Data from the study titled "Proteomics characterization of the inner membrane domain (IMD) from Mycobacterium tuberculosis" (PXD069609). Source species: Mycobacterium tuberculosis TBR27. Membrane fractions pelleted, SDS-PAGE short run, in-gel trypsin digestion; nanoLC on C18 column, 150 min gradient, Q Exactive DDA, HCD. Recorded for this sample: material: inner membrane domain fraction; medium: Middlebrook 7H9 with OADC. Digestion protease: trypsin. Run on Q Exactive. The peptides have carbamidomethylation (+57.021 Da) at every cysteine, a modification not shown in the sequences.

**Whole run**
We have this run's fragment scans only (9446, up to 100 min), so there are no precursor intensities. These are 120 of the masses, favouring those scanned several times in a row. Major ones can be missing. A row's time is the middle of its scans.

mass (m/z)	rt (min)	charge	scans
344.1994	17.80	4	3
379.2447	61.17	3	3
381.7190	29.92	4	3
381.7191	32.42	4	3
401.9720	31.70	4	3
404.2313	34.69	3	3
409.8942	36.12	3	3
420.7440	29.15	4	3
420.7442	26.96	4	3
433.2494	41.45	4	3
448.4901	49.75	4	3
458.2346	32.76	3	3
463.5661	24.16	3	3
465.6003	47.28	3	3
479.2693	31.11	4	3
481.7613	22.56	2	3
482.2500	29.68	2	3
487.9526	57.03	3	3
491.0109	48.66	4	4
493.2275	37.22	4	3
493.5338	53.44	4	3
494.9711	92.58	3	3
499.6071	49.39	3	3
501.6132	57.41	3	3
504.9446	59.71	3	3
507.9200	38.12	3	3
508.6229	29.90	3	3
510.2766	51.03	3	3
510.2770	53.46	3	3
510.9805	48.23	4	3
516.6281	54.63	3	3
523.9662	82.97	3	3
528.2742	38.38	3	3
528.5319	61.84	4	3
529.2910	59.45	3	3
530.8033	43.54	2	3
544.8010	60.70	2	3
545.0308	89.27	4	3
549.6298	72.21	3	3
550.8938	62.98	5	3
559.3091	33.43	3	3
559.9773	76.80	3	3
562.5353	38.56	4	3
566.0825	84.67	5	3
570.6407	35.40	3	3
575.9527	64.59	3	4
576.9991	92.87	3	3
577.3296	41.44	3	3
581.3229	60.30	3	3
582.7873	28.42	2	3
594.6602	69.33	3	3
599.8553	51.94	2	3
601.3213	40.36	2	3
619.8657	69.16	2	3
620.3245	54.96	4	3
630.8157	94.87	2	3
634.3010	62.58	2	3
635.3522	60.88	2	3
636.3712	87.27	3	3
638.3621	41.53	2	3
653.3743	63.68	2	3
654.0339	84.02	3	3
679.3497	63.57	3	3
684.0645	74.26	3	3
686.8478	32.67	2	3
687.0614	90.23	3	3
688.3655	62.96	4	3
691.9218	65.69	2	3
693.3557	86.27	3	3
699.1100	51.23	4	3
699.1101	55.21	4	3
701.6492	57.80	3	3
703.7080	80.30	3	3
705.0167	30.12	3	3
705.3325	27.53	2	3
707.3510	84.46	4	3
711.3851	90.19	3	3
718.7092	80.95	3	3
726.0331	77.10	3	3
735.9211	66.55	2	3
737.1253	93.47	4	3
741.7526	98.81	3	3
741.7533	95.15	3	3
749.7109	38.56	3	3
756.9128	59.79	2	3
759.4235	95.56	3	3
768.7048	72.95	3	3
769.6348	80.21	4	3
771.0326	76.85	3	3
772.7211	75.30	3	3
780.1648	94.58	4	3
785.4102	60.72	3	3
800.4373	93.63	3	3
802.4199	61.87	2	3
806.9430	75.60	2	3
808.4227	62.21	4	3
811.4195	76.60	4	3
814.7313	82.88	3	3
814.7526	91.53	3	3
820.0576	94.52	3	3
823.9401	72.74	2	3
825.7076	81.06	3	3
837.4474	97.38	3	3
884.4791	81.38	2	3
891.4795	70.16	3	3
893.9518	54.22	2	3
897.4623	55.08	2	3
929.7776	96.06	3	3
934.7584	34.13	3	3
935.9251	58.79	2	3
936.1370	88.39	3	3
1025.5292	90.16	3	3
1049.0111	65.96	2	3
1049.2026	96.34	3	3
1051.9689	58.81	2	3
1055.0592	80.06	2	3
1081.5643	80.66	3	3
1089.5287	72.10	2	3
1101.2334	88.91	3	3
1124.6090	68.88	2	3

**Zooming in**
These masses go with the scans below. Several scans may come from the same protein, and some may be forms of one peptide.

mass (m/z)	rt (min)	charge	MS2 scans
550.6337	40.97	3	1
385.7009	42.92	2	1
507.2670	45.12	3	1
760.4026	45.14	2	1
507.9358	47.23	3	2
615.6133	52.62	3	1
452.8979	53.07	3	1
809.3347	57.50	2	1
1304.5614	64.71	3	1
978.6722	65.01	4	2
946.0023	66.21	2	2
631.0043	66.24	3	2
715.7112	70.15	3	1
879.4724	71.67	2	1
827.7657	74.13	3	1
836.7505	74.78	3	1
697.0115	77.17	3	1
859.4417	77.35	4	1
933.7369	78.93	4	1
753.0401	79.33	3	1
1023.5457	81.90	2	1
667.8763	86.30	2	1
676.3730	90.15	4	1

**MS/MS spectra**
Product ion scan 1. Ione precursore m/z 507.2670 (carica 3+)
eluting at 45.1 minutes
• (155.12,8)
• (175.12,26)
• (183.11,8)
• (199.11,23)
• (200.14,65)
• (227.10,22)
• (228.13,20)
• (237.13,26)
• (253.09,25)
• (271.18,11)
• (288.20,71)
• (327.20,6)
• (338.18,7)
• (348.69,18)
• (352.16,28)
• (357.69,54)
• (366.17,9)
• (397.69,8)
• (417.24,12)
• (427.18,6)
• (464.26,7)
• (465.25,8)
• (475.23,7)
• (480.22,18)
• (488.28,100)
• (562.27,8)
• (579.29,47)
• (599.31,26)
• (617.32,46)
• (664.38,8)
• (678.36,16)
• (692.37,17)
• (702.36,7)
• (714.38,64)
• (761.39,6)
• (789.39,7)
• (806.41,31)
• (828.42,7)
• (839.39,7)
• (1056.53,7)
Best hit: NIVHDINPEAEIR (firm)
Protein: Molybdopterin biosynthesis protein MoeW (moeW, A0A0Q3YDY8)
Matched peaks: 488.28 (y4) | 288.20 (y2) | 200.14 (a2) | 714.38 (y6) | 357.69 (y6^2+) | 579.29 (b5) | 617.32 (y5) | 806.41 (b7) | 352.16 (internal VHD) | 237.13 (internal VH) | 599.31 (y5-18) | 175.12 (y1) | 253.09 (internal HD) | 199.11 (internal PE-28) | 227.10 (internal PE) | 228.13 (b2) | 348.69 (y6-18^2+) | 480.22 (internal HDIN) | 692.37 (b6) | 417.24 (y3) | 271.18 (y2-17) | 366.17 (internal HDI) | 562.27 (b5-17) | 465.25 (internal IVHD) | 664.38 (a6) | 828.42 (y7) | 789.39 (b7-17) | 464.26 (b4) | 1056.53 (y9) | 427.18 (internal PEAE) | 327.20 (b3)

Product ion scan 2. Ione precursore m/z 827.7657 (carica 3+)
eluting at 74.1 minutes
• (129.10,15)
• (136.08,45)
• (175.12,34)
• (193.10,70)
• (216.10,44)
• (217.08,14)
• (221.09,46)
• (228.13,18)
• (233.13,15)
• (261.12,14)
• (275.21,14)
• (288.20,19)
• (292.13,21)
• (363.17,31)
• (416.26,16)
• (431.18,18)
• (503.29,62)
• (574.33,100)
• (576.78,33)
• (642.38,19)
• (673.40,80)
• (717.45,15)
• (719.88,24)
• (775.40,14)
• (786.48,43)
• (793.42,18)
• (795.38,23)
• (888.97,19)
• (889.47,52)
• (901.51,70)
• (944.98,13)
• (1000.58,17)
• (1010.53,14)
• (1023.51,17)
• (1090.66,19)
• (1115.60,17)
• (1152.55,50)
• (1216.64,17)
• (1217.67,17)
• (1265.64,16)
Best hit: VQVEHTVTEEITDVDLVASQLR (firm)
Protein: Pyruvate carboxylase (cfiB, A0A045HFE3)
Matched peaks: 574.33 (y5) | 673.40 (y6) | 901.51 (y8) | 503.29 (y4) | 1152.55 (b10) | 216.10 (internal SQ) | 786.48 (y7) | 175.12 (y1) | 576.78 (b10^2+) | 288.20 (y2) | 431.18 (internal TDVD) | 793.42 (b7) | 228.13 (b2) | 1115.60 (y10) | 1217.67 (y11 isotope) | 1216.64 (y11) | 1023.51 (b9) | 1000.58 (y9) | 1265.64 (b11) | 416.26 (y3) | 217.08 (internal TD) | 775.40 (b7-18)

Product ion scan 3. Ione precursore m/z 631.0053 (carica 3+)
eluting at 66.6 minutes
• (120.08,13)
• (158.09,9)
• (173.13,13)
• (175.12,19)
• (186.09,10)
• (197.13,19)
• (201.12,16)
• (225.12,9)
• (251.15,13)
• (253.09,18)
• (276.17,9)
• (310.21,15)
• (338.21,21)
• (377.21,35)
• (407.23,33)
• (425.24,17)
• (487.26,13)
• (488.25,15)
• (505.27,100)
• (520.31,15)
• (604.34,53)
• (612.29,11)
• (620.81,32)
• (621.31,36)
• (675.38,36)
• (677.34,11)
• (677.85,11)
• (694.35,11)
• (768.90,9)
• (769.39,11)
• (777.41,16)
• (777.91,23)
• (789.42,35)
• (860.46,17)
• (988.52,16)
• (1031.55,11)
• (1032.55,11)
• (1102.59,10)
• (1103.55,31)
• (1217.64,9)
Best hit: [-17.0265]-QLISLIHDQANAVQTTR (firm)
Protein: ESX-1 secretion-associated protein EspA (espA, P9WJE1)
Matched peaks: 505.27 (y4) | 604.34 (y5) | 675.38 (y6) | 621.31 (y11^2+ isotope) | 377.21 (y3) | 789.42 (y7) | 407.23 (b4-18) | 620.81 (y11^2+) | 1103.55 (y10) | 777.91 (y14^2+ isotope) | 338.21 (b3) | 175.12 (y1) | 197.13 (a2) | 253.09 (internal HD) | 425.24 (b4) | 860.46 (y8) | 201.12 (internal IS) | 777.41 (y14^2+) | 988.52 (y9) | 310.21 (a3) | 520.31 (b5-18) | 487.26 (y4-18) | 173.13 (internal IS-28) | 251.15 (internal IH) | 1032.55 (b9 isotope) | 677.85 (y12^2+ isotope) | 1031.55 (b9) | 612.29 (y11-17^2+) | 769.39 (y14-17^2+ isotope) | 677.34 (y12^2+) | 1102.59 (b10) | 186.09 (internal AN) | 158.09 (y1-17) | 225.12 (b2) | 276.17 (y2) | 768.90 (y14-17^2+)

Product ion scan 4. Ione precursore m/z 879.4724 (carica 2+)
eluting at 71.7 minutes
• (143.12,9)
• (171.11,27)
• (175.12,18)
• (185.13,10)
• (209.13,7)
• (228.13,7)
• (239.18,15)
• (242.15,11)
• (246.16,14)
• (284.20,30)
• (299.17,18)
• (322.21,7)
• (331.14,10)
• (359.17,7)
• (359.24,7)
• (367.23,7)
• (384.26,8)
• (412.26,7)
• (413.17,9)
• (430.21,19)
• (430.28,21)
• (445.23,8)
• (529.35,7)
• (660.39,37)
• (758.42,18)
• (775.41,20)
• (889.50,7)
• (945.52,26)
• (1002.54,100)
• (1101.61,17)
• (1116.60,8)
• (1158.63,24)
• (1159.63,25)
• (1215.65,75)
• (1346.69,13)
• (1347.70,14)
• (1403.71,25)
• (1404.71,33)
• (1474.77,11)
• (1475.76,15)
Best hit: VAIAGMGGVGGIDMVALAR (firm)
Protein: Molybdopterin biosynthesis protein MoeW (moeW, A0A0Q3YDY8)
Matched peaks: 1002.54 (y10) | 1215.65 (y13) | 660.39 (y6) | 1404.71 (y15 isotope) | 284.20 (b3) | 171.11 (b2) | 945.52 (y9) | 1403.71 (y15) | 1159.63 (y12 isotope) | 1158.63 (y12) | 430.28 (y4) | 775.41 (y7) | 175.12 (y1) | 1101.61 (y11) | 246.16 (y2) | 1347.70 (y14 isotope) | 1346.69 (y14) | 242.15 (internal IAG) | 185.13 (internal AI) | 143.12 (a2) | 384.26 (a5) | 228.13 (internal GGI) | 359.24 (y3) | 529.35 (y5) | 412.26 (b5)

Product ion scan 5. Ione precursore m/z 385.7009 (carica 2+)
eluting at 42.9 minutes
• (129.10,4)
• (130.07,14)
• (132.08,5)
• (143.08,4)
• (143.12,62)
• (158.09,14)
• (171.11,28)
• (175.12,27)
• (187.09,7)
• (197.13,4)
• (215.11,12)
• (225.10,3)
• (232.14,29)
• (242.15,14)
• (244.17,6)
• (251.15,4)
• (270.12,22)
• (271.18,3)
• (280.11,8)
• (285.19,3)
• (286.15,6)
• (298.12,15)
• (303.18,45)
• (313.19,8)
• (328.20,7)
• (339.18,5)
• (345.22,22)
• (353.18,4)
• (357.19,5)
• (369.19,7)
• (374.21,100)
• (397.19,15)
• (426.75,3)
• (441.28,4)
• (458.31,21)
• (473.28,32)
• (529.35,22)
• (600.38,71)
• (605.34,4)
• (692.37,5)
Best hit: [-17.0265]-QWVAAGR (firm)
Protein: Nucleoid-associated protein Lsr2 (lsr2, P9WIP7)
Matched peaks: 374.21 (y4) | 143.12 (internal VA-28) | 303.18 (y3) | 473.28 (y5) | 232.14 (y2) | 171.11 (internal VA) | 175.12 (y1) | 270.12 (a2) | 298.12 (b2) | 397.19 (b3) | 242.15 (internal VAA) | 158.09 (y1-17) | 215.11 (y2-17) | 280.11 (b2-18) | 369.19 (a3) | 286.15 (y3-17) | 357.19 (y4-17) | 143.08 (internal AA)

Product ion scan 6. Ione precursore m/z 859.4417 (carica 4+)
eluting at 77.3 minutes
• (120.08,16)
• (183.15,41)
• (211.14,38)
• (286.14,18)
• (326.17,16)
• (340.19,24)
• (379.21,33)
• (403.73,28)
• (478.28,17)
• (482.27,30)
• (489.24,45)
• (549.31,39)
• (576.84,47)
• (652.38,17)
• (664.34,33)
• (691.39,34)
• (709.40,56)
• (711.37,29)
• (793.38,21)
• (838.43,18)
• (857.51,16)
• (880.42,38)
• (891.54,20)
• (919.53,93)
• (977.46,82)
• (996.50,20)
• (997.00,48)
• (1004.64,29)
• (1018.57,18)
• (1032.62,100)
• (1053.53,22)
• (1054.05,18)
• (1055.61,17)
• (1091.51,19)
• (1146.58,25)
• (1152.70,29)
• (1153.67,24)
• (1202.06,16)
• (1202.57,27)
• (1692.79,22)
Best hit: RLPDGLGPLLPLEADGKPIDFENPSEDAVFGR (firm)
Protein: 4Fe-4S dicluster domain-containing protein (J8J21_05470, A0ABD4PVY1)
Matched peaks: 1032.62 (b10) | 919.53 (b9) | 977.46 (y9) | 709.40 (b7) | 489.24 (y9^2+) | 183.15 (internal LP-28) | 549.31 (y5) | 211.14 (internal LP) | 880.42 (y8) | 691.39 (b7-18) | 379.21 (y3) | 664.34 (y6) | 482.27 (b4) | 1004.64 (a10) | 403.73 (b8^2+) | 1202.57 (y22^2+ isotope) | 340.19 (internal PLE) | 1692.79 (y15) | 793.38 (y7) | 891.54 (a9) | 1091.51 (y10) | 286.14 (internal DGL) | 478.28 (y4) | 652.38 (b6) | 120.08 (immonium F) | 326.17 (internal LPD) | 1202.06 (y22^2+)

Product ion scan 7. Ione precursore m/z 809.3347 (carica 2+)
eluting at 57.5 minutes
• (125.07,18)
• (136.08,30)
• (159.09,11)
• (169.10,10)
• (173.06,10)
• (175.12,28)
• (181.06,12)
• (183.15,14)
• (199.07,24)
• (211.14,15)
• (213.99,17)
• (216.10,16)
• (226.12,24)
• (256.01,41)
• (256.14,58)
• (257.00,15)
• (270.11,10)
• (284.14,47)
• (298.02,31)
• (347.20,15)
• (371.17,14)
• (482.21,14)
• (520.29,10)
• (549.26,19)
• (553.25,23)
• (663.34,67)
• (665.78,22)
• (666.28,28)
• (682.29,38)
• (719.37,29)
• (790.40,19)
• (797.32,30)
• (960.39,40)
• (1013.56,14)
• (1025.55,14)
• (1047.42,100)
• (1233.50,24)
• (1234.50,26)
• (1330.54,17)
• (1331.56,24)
Best hit: ESAPWSYDEAFCR (firm)
Protein: Molybdopterin biosynthesis protein MoeW (moeW, A0A0Q3YDY8)
Matched peaks: 1047.42 (y8) | 256.14 (internal PW-28) | 284.14 (internal PW) | 960.39 (y7) | 682.29 (y5) | 136.08 (immonium Y) | 797.32 (y6) | 175.12 (y1) | 666.28 (y10^2+ isotope) | 1234.50 (y9 isotope) | 1233.50 (y9) | 1331.56 (y10 isotope) | 199.07 (b2-18) | 553.25 (y4) | 665.78 (y10^2+) | 1330.54 (y10) | 371.17 (internal PWS) | 482.21 (y3) | 159.09 (immonium W) | 270.11 (b3-18) | 169.10 (internal AP)

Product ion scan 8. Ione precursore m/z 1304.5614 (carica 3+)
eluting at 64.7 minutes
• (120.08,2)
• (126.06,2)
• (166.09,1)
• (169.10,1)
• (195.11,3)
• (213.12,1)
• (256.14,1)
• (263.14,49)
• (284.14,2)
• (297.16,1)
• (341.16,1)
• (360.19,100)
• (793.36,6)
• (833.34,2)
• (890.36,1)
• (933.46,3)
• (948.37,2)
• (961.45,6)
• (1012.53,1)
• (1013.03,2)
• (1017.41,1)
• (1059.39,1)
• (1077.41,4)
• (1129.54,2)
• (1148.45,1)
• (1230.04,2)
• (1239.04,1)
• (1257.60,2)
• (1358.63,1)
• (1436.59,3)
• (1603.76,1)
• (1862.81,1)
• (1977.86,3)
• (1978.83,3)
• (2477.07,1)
Best hit: SGGFGSGSRPAPAQTSSASGDDPWGSAPASGSFGGGDDEPPF (good)
Matched peaks: 360.19 (y3) | 263.14 (y2) | 961.45 (b11) | 793.36 (b9) | 1977.86 (b22) | 1436.59 (y15) | 1978.83 (b22 isotope) | 195.11 (internal PP) | 933.46 (a11) | 1257.60 (b14) | 1129.54 (b13) | 120.08 (immonium F) | 1230.04 (b27-17^2+) | 284.14 (internal PW) | 833.34 (y8) | 1603.76 (b18) | 166.09 (y1) | 341.16 (internal PWG) | 890.36 (y9) | 256.14 (internal PW-28) | 297.16 (internal PAQ) | 1358.63 (b15) | 169.10 (internal PA) | 1862.81 (b21)

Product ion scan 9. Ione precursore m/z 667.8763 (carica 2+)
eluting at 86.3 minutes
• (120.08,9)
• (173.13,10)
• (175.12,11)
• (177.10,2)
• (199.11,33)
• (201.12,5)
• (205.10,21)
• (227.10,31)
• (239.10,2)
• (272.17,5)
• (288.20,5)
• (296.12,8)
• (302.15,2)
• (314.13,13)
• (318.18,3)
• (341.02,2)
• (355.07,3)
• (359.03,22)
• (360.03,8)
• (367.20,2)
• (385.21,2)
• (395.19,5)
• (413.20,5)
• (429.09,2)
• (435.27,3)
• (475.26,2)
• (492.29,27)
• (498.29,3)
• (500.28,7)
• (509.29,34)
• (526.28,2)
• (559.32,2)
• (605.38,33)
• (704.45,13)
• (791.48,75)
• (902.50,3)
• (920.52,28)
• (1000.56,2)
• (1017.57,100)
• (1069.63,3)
Best hit: FGIPESVLGFLR (firm)
Protein: Pyruvate carboxylase (cfiB, A0A045HFE3)
Matched peaks: 1017.57 (y9) | 791.48 (y7) | 509.29 (y9^2+) | 605.38 (y5) | 199.11 (internal PE-28) | 227.10 (internal PE) | 920.52 (y8) | 492.29 (y4) | 205.10 (b2) | 704.45 (y6) | 314.13 (internal PES) | 175.12 (y1) | 120.08 (immonium F) | 296.12 (internal PES-18) | 500.28 (y9-18^2+) | 288.20 (y2) | 413.20 (internal PESV) | 318.18 (b3) | 435.27 (y3) | 902.50 (y8-18) | 475.26 (y4-17) | 526.28 (internal PESVL) | 177.10 (a2)

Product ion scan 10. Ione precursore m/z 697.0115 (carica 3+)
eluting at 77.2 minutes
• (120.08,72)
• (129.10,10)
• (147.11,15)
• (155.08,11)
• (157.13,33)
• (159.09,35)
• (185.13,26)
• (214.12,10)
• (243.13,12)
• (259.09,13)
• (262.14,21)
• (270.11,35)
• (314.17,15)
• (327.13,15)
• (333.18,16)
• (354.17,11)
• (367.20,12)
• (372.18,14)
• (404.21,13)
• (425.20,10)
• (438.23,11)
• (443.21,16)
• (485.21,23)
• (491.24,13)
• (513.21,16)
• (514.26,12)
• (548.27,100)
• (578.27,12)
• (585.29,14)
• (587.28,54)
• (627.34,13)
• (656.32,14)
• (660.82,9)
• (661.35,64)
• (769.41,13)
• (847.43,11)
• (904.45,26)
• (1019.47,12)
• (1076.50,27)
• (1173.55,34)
Best hit: ALEELAAAFPGDGWLGSAADK (firm)
Protein: ESX-1 secretion-associated protein EspA (espA, P9WJE1)
Matched peaks: 548.27 (y6) | 120.08 (immonium F) | 661.35 (y7) | 587.28 (y12^2+) | 159.09 (immonium W) | 270.11 (internal PGD) | 1173.55 (y12) | 157.13 (a2) | 1076.50 (y11) | 904.45 (y9) | 185.13 (b2) | 262.14 (y2) | 513.21 (internal PGDGW) | 443.21 (b4) | 333.18 (y3) | 147.11 (y1) | 327.13 (internal PGDG) | 314.17 (b3) | 372.18 (internal LEE) | 259.09 (internal EE) | 769.41 (b8) | 491.24 (y5) | 404.21 (y4) | 627.34 (b6) | 243.13 (internal LE) | 578.27 (y12-18^2+) | 1019.47 (y10) | 155.08 (internal PG) | 354.17 (internal LEE-18) | 847.43 (y8) | 214.12 (internal AAA) | 129.10 (y1-18) | 425.20 (b4-18) | 660.82 (y13^2+)

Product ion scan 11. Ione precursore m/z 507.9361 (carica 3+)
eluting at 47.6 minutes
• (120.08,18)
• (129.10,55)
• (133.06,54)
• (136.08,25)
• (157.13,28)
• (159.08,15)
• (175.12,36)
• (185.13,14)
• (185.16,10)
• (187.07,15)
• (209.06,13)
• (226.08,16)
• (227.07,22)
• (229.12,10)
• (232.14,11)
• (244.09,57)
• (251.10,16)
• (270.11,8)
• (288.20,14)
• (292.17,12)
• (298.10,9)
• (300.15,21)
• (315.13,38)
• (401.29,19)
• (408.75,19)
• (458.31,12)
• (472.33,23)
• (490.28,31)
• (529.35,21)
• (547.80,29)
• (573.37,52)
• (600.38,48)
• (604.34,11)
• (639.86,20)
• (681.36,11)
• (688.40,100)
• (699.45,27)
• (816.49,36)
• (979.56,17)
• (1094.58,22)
Best hit: DQAIDYKDTALLR (firm)
Protein: Small ribosomal subunit protein bS18A (rpsR1, P9WH49)
Matched peaks: 688.40 (y6) | 244.09 (b2) | 573.37 (y5) | 315.13 (b3) | 816.49 (y7) | 175.12 (y1) | 490.28 (y8^2+) | 547.80 (y9^2+) | 157.13 (internal AI-28) | 136.08 (immonium Y) | 472.33 (y4) | 227.07 (b2-17) | 1094.58 (y9) | 300.15 (internal AID) | 639.86 (y11^2+) | 401.29 (y3) | 408.75 (y7^2+) | 979.56 (y8) | 226.08 (b2-18) | 288.20 (y2) | 185.13 (internal AI) | 292.17 (internal YK) | 604.34 (y10^2+) | 229.12 (internal ID) | 298.10 (b3-17)
Another precursor seems to contribute: DAQVAALIGR, charge 2, m/z 507.29; its peaks: 187.07 (b2) | 232.14 (y2) | 458.31 (y4) | 529.35 (y5) | 600.38 (y6) | 699.45 (y7)

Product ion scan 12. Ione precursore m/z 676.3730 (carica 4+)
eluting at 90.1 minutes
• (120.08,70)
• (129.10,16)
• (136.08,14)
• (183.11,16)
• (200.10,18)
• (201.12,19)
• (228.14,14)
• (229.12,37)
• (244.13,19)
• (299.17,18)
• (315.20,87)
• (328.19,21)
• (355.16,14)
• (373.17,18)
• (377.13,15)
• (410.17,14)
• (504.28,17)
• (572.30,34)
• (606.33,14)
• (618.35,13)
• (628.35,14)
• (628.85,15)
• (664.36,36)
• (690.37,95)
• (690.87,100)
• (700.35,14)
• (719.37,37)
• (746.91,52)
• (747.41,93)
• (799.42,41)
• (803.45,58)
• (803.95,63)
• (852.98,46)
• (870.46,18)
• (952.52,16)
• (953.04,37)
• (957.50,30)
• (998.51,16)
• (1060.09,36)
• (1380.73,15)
Best hit: SGVEVLDVAQVLLGSLDHDKAQLPAK (firm)
Protein: 4Fe-4S dicluster domain-containing protein (J8J21_05470, A0ABD4PVY1)
Matched peaks: 690.87 (y13^2+ isotope) | 690.37 (y13^2+) | 747.41 (y14^2+ isotope) | 315.20 (y3) | 803.95 (y15^2+ isotope) | 803.45 (y15^2+) | 746.91 (y14^2+) | 852.98 (y16^2+) | 799.42 (b8) | 229.12 (internal VE) | 328.19 (internal VEV) | 244.13 (b3) | 201.12 (y2-17) | 870.46 (b9) | 373.17 (b4) | 299.17 (internal VAQ) | 200.10 (internal AQ) | 504.28 (y9^2+) | 129.10 (y1-18) | 998.51 (b10) | 952.52 (y18^2+) | 1380.73 (b14) | 228.14 (internal QV) | 355.16 (b4-18) | 700.35 (b7) | 618.35 (y11^2+)

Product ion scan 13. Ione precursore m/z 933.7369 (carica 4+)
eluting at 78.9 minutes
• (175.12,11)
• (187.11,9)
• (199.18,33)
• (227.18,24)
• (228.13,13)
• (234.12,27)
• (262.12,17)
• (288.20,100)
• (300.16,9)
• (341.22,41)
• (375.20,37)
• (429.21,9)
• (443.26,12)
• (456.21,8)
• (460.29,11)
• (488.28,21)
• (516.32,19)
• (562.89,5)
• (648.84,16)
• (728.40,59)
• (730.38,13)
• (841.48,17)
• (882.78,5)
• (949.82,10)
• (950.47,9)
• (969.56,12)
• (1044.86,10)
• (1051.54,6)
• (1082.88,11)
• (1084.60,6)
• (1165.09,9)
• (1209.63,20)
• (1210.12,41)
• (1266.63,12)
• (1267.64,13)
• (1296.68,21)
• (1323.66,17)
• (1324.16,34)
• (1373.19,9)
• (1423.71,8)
Best hit: ILNFLADVTVNNPYGSRPSTIYPDDKLPDLDLR (firm)
Protein: Pyruvate carboxylase (cfiB, A0A045HFE3)
Matched peaks: 288.20 (y2) | 728.40 (y6) | 341.22 (b3) | 1210.12 (b22-17^2+) | 375.20 (internal LNF) | 1324.16 (y23^2+ isotope) | 199.18 (a2) | 234.12 (internal NF-28) | 227.18 (b2) | 488.28 (b4) | 1296.68 (y11) | 1209.63 (y21^2+) | 516.32 (y4) | 1323.66 (y23^2+) | 262.12 (internal NF) | 841.48 (y7) | 648.84 (y11^2+) | 730.38 (y12^2+) | 228.13 (internal LN) | 1266.63 (y22^2+) | 969.56 (y8) | 460.29 (a4) | 175.12 (y1) | 1373.19 (y24^2+) | 429.21 (internal TVNN) | 300.16 (internal LAD) | 456.21 (internal PDDK) | 1423.71 (y25^2+) | 1084.60 (y9) | 882.78 (y23^3+)

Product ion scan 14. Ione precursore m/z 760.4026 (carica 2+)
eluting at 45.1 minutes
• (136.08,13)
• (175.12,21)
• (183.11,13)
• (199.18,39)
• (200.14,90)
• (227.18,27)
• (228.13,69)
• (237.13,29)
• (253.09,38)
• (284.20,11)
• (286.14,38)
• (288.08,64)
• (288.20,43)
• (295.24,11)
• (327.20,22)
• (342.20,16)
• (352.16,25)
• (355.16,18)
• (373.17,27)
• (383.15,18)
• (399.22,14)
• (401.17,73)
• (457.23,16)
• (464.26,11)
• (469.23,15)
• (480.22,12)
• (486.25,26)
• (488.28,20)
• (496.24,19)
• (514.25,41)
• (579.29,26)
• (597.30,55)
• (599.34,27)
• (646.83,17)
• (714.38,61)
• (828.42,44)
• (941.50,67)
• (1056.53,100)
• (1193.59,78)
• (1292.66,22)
Same neutral mass as scan 1, in a different charge state and at about the same time. The peaks in common include that scan's b4, b5, y1, y2, y4, y6, y7 and y9.
Best hit: NIVHDINPEAEIR (good)
Protein: Molybdopterin biosynthesis protein MoeW (moeW, A0A0Q3YDY8)
Matched peaks: 1056.53 (y9) | 200.14 (a2) | 1193.59 (y10) | 228.13 (b2) | 941.50 (y8) | 714.38 (y6) | 597.30 (y10^2+) | 828.42 (y7) | 288.20 (y2) | 253.09 (internal HD) | 237.13 (internal VH) | 579.29 (b5) | 352.16 (internal VHD) | 1292.66 (y11) | 327.20 (b3) | 175.12 (y1) | 488.28 (y4) | 646.83 (y11^2+) | 480.22 (internal HDIN) | 464.26 (b4)

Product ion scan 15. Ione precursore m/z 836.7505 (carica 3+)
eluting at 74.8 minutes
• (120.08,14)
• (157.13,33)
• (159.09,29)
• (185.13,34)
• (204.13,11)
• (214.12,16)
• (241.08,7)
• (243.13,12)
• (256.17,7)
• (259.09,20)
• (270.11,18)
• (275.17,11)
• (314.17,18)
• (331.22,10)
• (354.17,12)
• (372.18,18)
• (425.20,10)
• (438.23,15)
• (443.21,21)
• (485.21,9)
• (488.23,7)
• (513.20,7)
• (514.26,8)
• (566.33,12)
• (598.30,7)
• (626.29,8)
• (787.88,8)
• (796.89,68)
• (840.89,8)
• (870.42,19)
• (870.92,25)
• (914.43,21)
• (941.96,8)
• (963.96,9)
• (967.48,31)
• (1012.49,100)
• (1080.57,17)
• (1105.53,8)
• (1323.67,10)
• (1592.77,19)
Against scan 10, this peptide measures about 419.22 Da heavier. Recurring here: scan 10's b2, b3 and b4. Shifted by that mass: that scan's y1 to 566.33 (y5 here), y6 to 967.48 (y10 here), y7 to 1080.57 (y11 here), y9 to 1323.67 (y13 here), y12 to 1592.77 (y16 here).
Best hit: ALEELAAAFPGDGWLGSAADKYAGK (firm)
Protein: ESX-1 secretion-associated protein EspA (espA, P9WJE1)
Matched peaks: 796.89 (y16^2+) | 185.13 (b2) | 157.13 (a2) | 967.48 (y10) | 159.09 (immonium W) | 870.92 (y17^2+ isotope) | 443.21 (b4) | 259.09 (internal EE) | 870.42 (y17^2+) | 1592.77 (y16) | 314.17 (b3) | 372.18 (internal LEE) | 270.11 (internal PGD) | 1080.57 (y11) | 214.12 (internal AAA) | 438.23 (y4) | 120.08 (immonium F) | 566.33 (y5) | 243.13 (internal LE) | 354.17 (internal LEE-18) | 275.17 (y3) | 204.13 (y2) | 1323.67 (y13) | 425.20 (b4-18) | 787.88 (y16-18^2+) | 626.29 (internal PGDGWL) | 241.08 (internal EE-18) | 513.20 (internal PGDGW) | 256.17 (internal LAA)

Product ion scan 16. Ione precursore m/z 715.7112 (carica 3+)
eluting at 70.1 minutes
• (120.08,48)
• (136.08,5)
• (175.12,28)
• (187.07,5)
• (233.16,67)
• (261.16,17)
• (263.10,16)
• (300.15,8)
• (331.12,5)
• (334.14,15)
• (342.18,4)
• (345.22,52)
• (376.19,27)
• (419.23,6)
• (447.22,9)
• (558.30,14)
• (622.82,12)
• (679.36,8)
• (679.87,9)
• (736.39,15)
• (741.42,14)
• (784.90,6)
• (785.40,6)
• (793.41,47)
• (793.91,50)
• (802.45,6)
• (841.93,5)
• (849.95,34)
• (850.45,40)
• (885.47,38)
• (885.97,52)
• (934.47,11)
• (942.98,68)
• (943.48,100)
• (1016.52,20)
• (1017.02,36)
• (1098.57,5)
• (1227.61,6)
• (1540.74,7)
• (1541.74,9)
Best hit: IFDALNNIESMRPAIDAVR (firm)
Protein: Pyruvate carboxylase (cfiB, A0A045HFE3)
Matched peaks: 943.48 (y17^2+ isotope) | 942.98 (y17^2+) | 233.16 (a2) | 345.22 (y3) | 885.97 (y16^2+ isotope) | 793.91 (y14^2+ isotope) | 120.08 (immonium F) | 793.41 (y14^2+) | 850.45 (y15^2+ isotope) | 885.47 (y16^2+) | 1017.02 (y18^2+ isotope) | 849.95 (y15^2+) | 175.12 (y1) | 376.19 (b3) | 1016.52 (y18^2+) | 261.16 (b2) | 263.10 (internal FD) | 736.39 (y13^2+) | 334.14 (internal FDA) | 558.30 (y10^2+) | 741.42 (y7) | 622.82 (y11^2+) | 934.47 (y17-17^2+) | 447.22 (b4) | 679.87 (y12^2+ isotope) | 679.36 (y12^2+) | 300.15 (internal DAL) | 419.23 (a4) | 785.40 (y14-17^2+ isotope) | 1227.61 (y11-17) | 784.90 (y14-17^2+) | 1098.57 (y10-17) | 187.07 (internal DA) | 342.18 (internal LNN)

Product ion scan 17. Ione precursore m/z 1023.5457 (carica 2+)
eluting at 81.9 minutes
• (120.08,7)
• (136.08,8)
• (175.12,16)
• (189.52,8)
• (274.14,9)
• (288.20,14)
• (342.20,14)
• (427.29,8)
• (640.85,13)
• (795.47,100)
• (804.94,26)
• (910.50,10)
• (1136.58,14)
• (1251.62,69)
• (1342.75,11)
Best hit: [-17.0265]-QVLDVLDRVDDPLPAELR (good)
Protein: ATP-dependent DNA helicase RecG (recG, P9WMQ7)
Matched peaks: 795.47 (y7) | 1251.62 (b11) | 175.12 (y1) | 288.20 (y2) | 1136.58 (b10) | 640.85 (y11^2+) | 910.50 (y8)

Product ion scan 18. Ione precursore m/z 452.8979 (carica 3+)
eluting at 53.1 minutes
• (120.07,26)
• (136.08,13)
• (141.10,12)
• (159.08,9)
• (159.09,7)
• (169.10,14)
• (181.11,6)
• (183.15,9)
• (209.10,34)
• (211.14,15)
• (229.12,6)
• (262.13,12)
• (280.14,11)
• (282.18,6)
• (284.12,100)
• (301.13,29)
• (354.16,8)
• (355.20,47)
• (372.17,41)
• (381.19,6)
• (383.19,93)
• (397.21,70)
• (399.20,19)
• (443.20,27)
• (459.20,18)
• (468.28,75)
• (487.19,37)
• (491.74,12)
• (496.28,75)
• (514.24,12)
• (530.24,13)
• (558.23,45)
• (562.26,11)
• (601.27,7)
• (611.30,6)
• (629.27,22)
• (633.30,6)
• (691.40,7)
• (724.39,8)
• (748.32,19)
Best hit: IPADVIDAYHAAT (firm)
Protein: Nucleoid-associated protein Lsr2 (lsr2, P9WIP7)
Matched peaks: 284.12 (internal PAD) | 383.19 (internal PADV) | 496.28 (b5) | 468.28 (a5) | 397.21 (b4) | 372.17 (internal AYH) | 487.19 (internal DAYH) | 443.20 (internal AYHA) | 120.07 (y1) | 748.32 (y7) | 399.20 (y4) | 211.14 (b2) | 136.08 (immonium Y) | 562.26 (y5) | 280.14 (internal HAA) | 183.15 (a2) | 724.39 (b7) | 381.19 (y4-18) | 611.30 (internal PADVID) | 282.18 (b3) | 633.30 (y6)

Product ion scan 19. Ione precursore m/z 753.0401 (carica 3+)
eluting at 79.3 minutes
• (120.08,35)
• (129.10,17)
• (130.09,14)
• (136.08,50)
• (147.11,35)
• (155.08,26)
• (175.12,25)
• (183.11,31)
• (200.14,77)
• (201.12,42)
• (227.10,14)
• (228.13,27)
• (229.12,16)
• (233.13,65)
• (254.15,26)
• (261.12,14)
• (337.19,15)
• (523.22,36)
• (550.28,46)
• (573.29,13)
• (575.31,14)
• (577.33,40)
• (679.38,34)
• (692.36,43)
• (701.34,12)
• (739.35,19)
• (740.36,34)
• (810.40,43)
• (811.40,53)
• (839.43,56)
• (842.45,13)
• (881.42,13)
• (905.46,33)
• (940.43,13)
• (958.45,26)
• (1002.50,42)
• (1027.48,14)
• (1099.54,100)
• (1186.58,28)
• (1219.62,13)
Best hit: LDGSTNLGAEISPYFDSMLVK (firm)
Protein: Pyruvate carboxylase (cfiB, A0A045HFE3)
Matched peaks: 1099.54 (y9) | 200.14 (internal NL-28) | 233.13 (internal PY-28) | 839.43 (y7) | 811.40 (b9-18) | 136.08 (immonium Y) | 550.28 (y9^2+) | 692.36 (y6) | 201.12 (a2) | 1002.50 (y8) | 577.33 (y5) | 523.22 (internal PYFD) | 120.08 (immonium F) | 147.11 (y1) | 740.36 (b8-18) | 1186.58 (y10) | 228.13 (internal NL) | 958.45 (b10) | 129.10 (y1-18) | 229.12 (b2) | 261.12 (internal PY) | 130.09 (y1-17) | 940.43 (b10-18) | 701.34 (b7)

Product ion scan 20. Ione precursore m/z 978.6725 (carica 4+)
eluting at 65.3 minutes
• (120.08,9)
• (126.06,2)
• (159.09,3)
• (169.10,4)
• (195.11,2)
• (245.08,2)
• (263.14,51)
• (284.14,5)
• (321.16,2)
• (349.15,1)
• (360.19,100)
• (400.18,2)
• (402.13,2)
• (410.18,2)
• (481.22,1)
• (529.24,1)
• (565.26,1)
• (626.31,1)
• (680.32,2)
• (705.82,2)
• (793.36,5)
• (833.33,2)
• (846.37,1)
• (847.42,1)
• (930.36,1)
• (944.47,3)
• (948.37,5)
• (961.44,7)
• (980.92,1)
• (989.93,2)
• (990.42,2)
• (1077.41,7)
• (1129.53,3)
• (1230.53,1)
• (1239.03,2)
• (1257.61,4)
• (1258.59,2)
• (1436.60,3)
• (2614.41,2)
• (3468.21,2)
Best hit: MSCSTSANPSSTGSSRQSSSGFQSGSSPCPSGGRYPQR (tentative); alternatively SGGFGSGSRPAPAQTSSASGDDPWGSAPASGSFGGGDDEPPF (speculative)
Another sequence also explains some of the peaks.
Protein: Uncharacterized protein (ERS007739_02252, A0A916LB36), if the peptide is right
Matched peaks for the leading candidate: 360.19 (y5^2+) | 120.08 (immonium F) | 1257.61 (y11-17) | 1436.60 (y28-17^2+)

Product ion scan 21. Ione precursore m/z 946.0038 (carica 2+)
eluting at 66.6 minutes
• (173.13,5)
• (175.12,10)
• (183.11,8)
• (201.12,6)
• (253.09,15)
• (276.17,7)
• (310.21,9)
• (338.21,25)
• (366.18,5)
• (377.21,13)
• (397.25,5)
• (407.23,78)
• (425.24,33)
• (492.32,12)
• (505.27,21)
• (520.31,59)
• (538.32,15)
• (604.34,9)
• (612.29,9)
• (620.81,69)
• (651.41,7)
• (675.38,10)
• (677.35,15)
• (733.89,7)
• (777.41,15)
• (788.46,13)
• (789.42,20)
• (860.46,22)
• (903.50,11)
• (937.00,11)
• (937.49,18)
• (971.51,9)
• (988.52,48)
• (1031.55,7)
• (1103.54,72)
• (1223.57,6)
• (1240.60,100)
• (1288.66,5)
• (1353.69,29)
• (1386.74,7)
Same neutral mass as scan 3, at another charge and at about the same time. Shared peaks include that scan's y6, y7, y8, y9, y10, y11^2+, y12^2+ and y14^2+.
Best hit: [-17.0265]-QLISLIHDQANAVQTTR (firm)
Protein: ESX-1 secretion-associated protein EspA (espA, P9WJE1)
Matched peaks: 1240.60 (y11) | 407.23 (b4-18) | 1103.54 (y10) | 620.81 (y11^2+) | 520.31 (b5-18) | 988.52 (y9) | 425.24 (b4) | 1353.69 (y12) | 338.21 (b3) | 860.46 (y8) | 505.27 (y4) | 789.42 (y7) | 937.49 (parent-17^2+) | 677.35 (y12^2+) | 538.32 (b5) | 253.09 (internal HD) | 777.41 (y14^2+) | 788.46 (b7) | 377.21 (y3) | 903.50 (b8) | 937.00 (parent-18^2+) | 175.12 (y1) | 675.38 (y6) | 604.34 (y5) | 612.29 (y11-17^2+) | 310.21 (a3) | 183.11 (internal IS-18) | 651.41 (b6) | 1386.74 (b13) | 276.17 (y2) | 733.89 (y13^2+) | 1031.55 (b9) | 1223.57 (y11-17) | 201.12 (internal IS) | 397.25 (a4) | 173.13 (internal IS-28) | 366.18 (internal IHD)

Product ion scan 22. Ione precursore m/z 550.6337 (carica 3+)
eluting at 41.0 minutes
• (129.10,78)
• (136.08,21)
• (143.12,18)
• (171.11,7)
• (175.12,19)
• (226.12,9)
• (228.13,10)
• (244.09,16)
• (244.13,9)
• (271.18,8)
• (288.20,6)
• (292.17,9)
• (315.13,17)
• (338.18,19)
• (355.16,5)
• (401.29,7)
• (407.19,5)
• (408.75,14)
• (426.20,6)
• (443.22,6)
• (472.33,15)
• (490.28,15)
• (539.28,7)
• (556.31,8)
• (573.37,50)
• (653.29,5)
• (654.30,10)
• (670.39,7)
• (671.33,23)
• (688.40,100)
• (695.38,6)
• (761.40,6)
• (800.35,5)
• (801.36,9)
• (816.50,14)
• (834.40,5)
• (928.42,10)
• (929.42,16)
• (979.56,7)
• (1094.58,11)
Compared with scan 11, this peptide measures about 128.09 Da heavier. Recurring here: scan 11's y4, y5, y6, y7, y7^2+, y8, y8^2+ and y9. Shifted by that mass: scan 11's b3 to 443.22 (b4 here).
Best hit: KDQAIDYKDTALLR (firm)
Protein: Small ribosomal subunit protein bS18A (rpsR1, P9WH49)
Matched peaks: 688.40 (y6) | 573.37 (y5) | 671.33 (b6) | 136.08 (immonium Y) | 175.12 (y1) | 315.13 (internal DQA) | 244.09 (internal DQ) | 472.33 (y4) | 490.28 (y8^2+) | 816.50 (y7) | 408.75 (y7^2+) | 1094.58 (y9) | 292.17 (internal YK) | 244.13 (b2) | 226.12 (b2-18) | 271.18 (y2-17) | 556.31 (b5) | 401.29 (y3) | 979.56 (y8) | 670.39 (y6-18) | 426.20 (b4-17) | 761.40 (y13^2+) | 288.20 (y2) | 443.22 (b4) | 407.19 (internal DYK) | 834.40 (b7) | 355.16 (b3-17)

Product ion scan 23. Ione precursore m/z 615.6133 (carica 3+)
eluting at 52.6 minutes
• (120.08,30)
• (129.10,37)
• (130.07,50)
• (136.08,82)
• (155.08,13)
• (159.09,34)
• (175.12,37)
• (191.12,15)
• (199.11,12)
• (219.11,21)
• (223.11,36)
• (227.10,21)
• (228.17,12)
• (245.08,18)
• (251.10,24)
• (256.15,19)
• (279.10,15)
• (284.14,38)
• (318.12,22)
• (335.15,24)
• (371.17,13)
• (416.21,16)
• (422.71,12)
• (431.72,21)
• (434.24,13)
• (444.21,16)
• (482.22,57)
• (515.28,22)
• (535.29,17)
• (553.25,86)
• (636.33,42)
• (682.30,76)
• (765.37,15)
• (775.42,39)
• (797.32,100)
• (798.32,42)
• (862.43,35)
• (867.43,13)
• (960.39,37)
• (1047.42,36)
Relative to scan 7, this peptide measures about 227.16 Da heavier. Shared peaks include scan 7's y1, y3, y4, y5, y6, y7 and y8.
Best hit: VKESAPWSYDEAFCR (firm)
Protein: Molybdopterin biosynthesis protein MoeW (moeW, A0A0Q3YDY8)
Matched peaks: 797.32 (y6) | 553.25 (y4) | 136.08 (immonium Y) | 682.30 (y5) | 482.22 (y3) | 798.32 (y6 isotope) | 284.14 (internal PW) | 175.12 (y1) | 960.39 (y7) | 223.11 (internal SY-28) | 1047.42 (y8) | 159.09 (immonium W) | 120.08 (immonium F) | 251.10 (internal SY) | 335.15 (y2) | 515.28 (b5) | 318.12 (y2-17) | 219.11 (internal AF) | 256.15 (internal PW-28) | 245.08 (internal DE) | 416.21 (internal KESA) | 279.10 (internal YD) | 191.12 (internal AF-28) | 867.43 (b8-18) | 371.17 (internal PWS) | 228.17 (b2)

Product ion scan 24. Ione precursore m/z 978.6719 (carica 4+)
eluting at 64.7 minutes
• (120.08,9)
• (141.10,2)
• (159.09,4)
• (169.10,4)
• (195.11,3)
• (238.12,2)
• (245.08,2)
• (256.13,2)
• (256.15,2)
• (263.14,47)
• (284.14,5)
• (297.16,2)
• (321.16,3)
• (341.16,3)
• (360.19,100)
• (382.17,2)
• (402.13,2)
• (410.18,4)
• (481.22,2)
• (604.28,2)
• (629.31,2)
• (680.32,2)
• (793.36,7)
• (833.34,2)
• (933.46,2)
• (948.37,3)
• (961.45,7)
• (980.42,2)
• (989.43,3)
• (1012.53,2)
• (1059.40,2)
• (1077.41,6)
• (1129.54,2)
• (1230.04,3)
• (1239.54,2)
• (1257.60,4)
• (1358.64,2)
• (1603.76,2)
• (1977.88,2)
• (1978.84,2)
The same neutral mass as scan 8, in a different charge state and at about the same time. The peaks in common include scan 8's b13, b14, b15, b18, b22, y2, y3 and y8.
Best hit: SGGFGSGSRPAPAQTSSASGDDPWGSAPASGSFGGGDDEPPF (good)
Matched peaks: 360.19 (y3) | 263.14 (y2) | 120.08 (immonium F) | 961.45 (b11) | 793.36 (b9) | 284.14 (internal PW) | 159.09 (immonium W) | 1257.60 (b14) | 169.10 (internal PA) | 195.11 (internal PP) | 989.43 (b22^2+) | 341.16 (internal PWG) | 1230.04 (b27-17^2+) | 933.46 (a11) | 256.15 (internal PW-28) | 256.13 (internal SAP) | 833.34 (y8) | 1129.54 (b13) | 141.10 (internal PA-28) | 297.16 (internal PAQ) | 629.31 (b14^2+) | 604.28 (y5) | 980.42 (b22-18^2+) | 1977.88 (b22) | 238.12 (internal SAP-18) | 1358.64 (b15) | 1603.76 (b18) | 481.22 (b11^2+) | 245.08 (internal DE)

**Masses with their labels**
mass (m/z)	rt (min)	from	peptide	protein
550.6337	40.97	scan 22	KDQAIDYKDTALLR	rpsR1
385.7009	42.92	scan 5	[-17.0265]-QWVAAGR	lsr2
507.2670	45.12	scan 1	NIVHDINPEAEIR	moeW
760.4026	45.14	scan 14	NIVHDINPEAEIR	moeW
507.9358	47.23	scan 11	DQAIDYKDTALLR	rpsR1
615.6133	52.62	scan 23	VKESAPWSYDEAFCR	moeW
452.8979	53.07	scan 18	IPADVIDAYHAAT	lsr2
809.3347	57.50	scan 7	ESAPWSYDEAFCR	moeW
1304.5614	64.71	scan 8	SGGFGSGSRPAPAQTSSASGDDPWGSAPASGSFGGGDDEPPF	-
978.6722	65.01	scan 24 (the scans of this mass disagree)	SGGFGSGSRPAPAQTSSASGDDPWGSAPASGSFGGGDDEPPF	-
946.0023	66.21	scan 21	[-17.0265]-QLISLIHDQANAVQTTR	espA
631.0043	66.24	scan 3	[-17.0265]-QLISLIHDQANAVQTTR	espA
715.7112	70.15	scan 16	IFDALNNIESMRPAIDAVR	cfiB
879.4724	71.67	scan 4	VAIAGMGGVGGIDMVALAR	moeW
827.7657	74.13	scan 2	VQVEHTVTEEITDVDLVASQLR	cfiB
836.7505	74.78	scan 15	ALEELAAAFPGDGWLGSAADKYAGK	espA
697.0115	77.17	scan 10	ALEELAAAFPGDGWLGSAADK	espA
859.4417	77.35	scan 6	RLPDGLGPLLPLEADGKPIDFENPSEDAVFGR	4Fe-4S dicluster domain-containing protein (A0ABD4PVY1)
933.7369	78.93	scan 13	ILNFLADVTVNNPYGSRPSTIYPDDKLPDLDLR	cfiB
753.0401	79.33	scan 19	LDGSTNLGAEISPYFDSMLVK	cfiB
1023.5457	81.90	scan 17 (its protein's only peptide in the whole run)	[-17.0265]-QVLDVLDRVDDPLPAELR	recG (rests on one peptide)
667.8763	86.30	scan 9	FGIPESVLGFLR	cfiB
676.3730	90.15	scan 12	SGVEVLDVAQVLLGSLDHDKAQLPAK	4Fe-4S dicluster domain-containing protein (A0ABD4PVY1)

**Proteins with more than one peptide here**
- Scans 1, 4, 7, 14 and 23: 4 peptides of Molybdopterin biosynthesis protein MoeW (moeW, A0A0Q3YDY8). These scans cover residues 40-54, 72-90 and 130-142 of its 345 residues.
- Scans 2, 9, 13, 16 and 19: 5 peptides of Pyruvate carboxylase (cfiB, A0A045HFE3). These scans cover residues 293-314, 371-391, 463-495, 637-655 and 897-908 of its 1127 residues.
- Scans 3, 10, 15 and 21: 3 peptides of ESX-1 secretion-associated protein EspA (espA, P9WJE1). These scans cover residues 42-66 and 83-99 of its 392 residues.
- Scans 5 and 18: 2 peptides of Nucleoid-associated protein Lsr2 (lsr2, P9WIP7). These scans cover residues 50-56 and 100-112 of its 112 residues.
- Scans 6 and 12: 2 peptides of 4Fe-4S dicluster domain-containing protein (J8J21_05470, A0ABD4PVY1). These scans cover residues 247-278 and 707-732 of its 882 residues.
- Scans 11 and 22: 2 peptides of Small ribosomal subunit protein bS18A (rpsR1, P9WH49). These scans cover residues 26-39 of its 84 residues.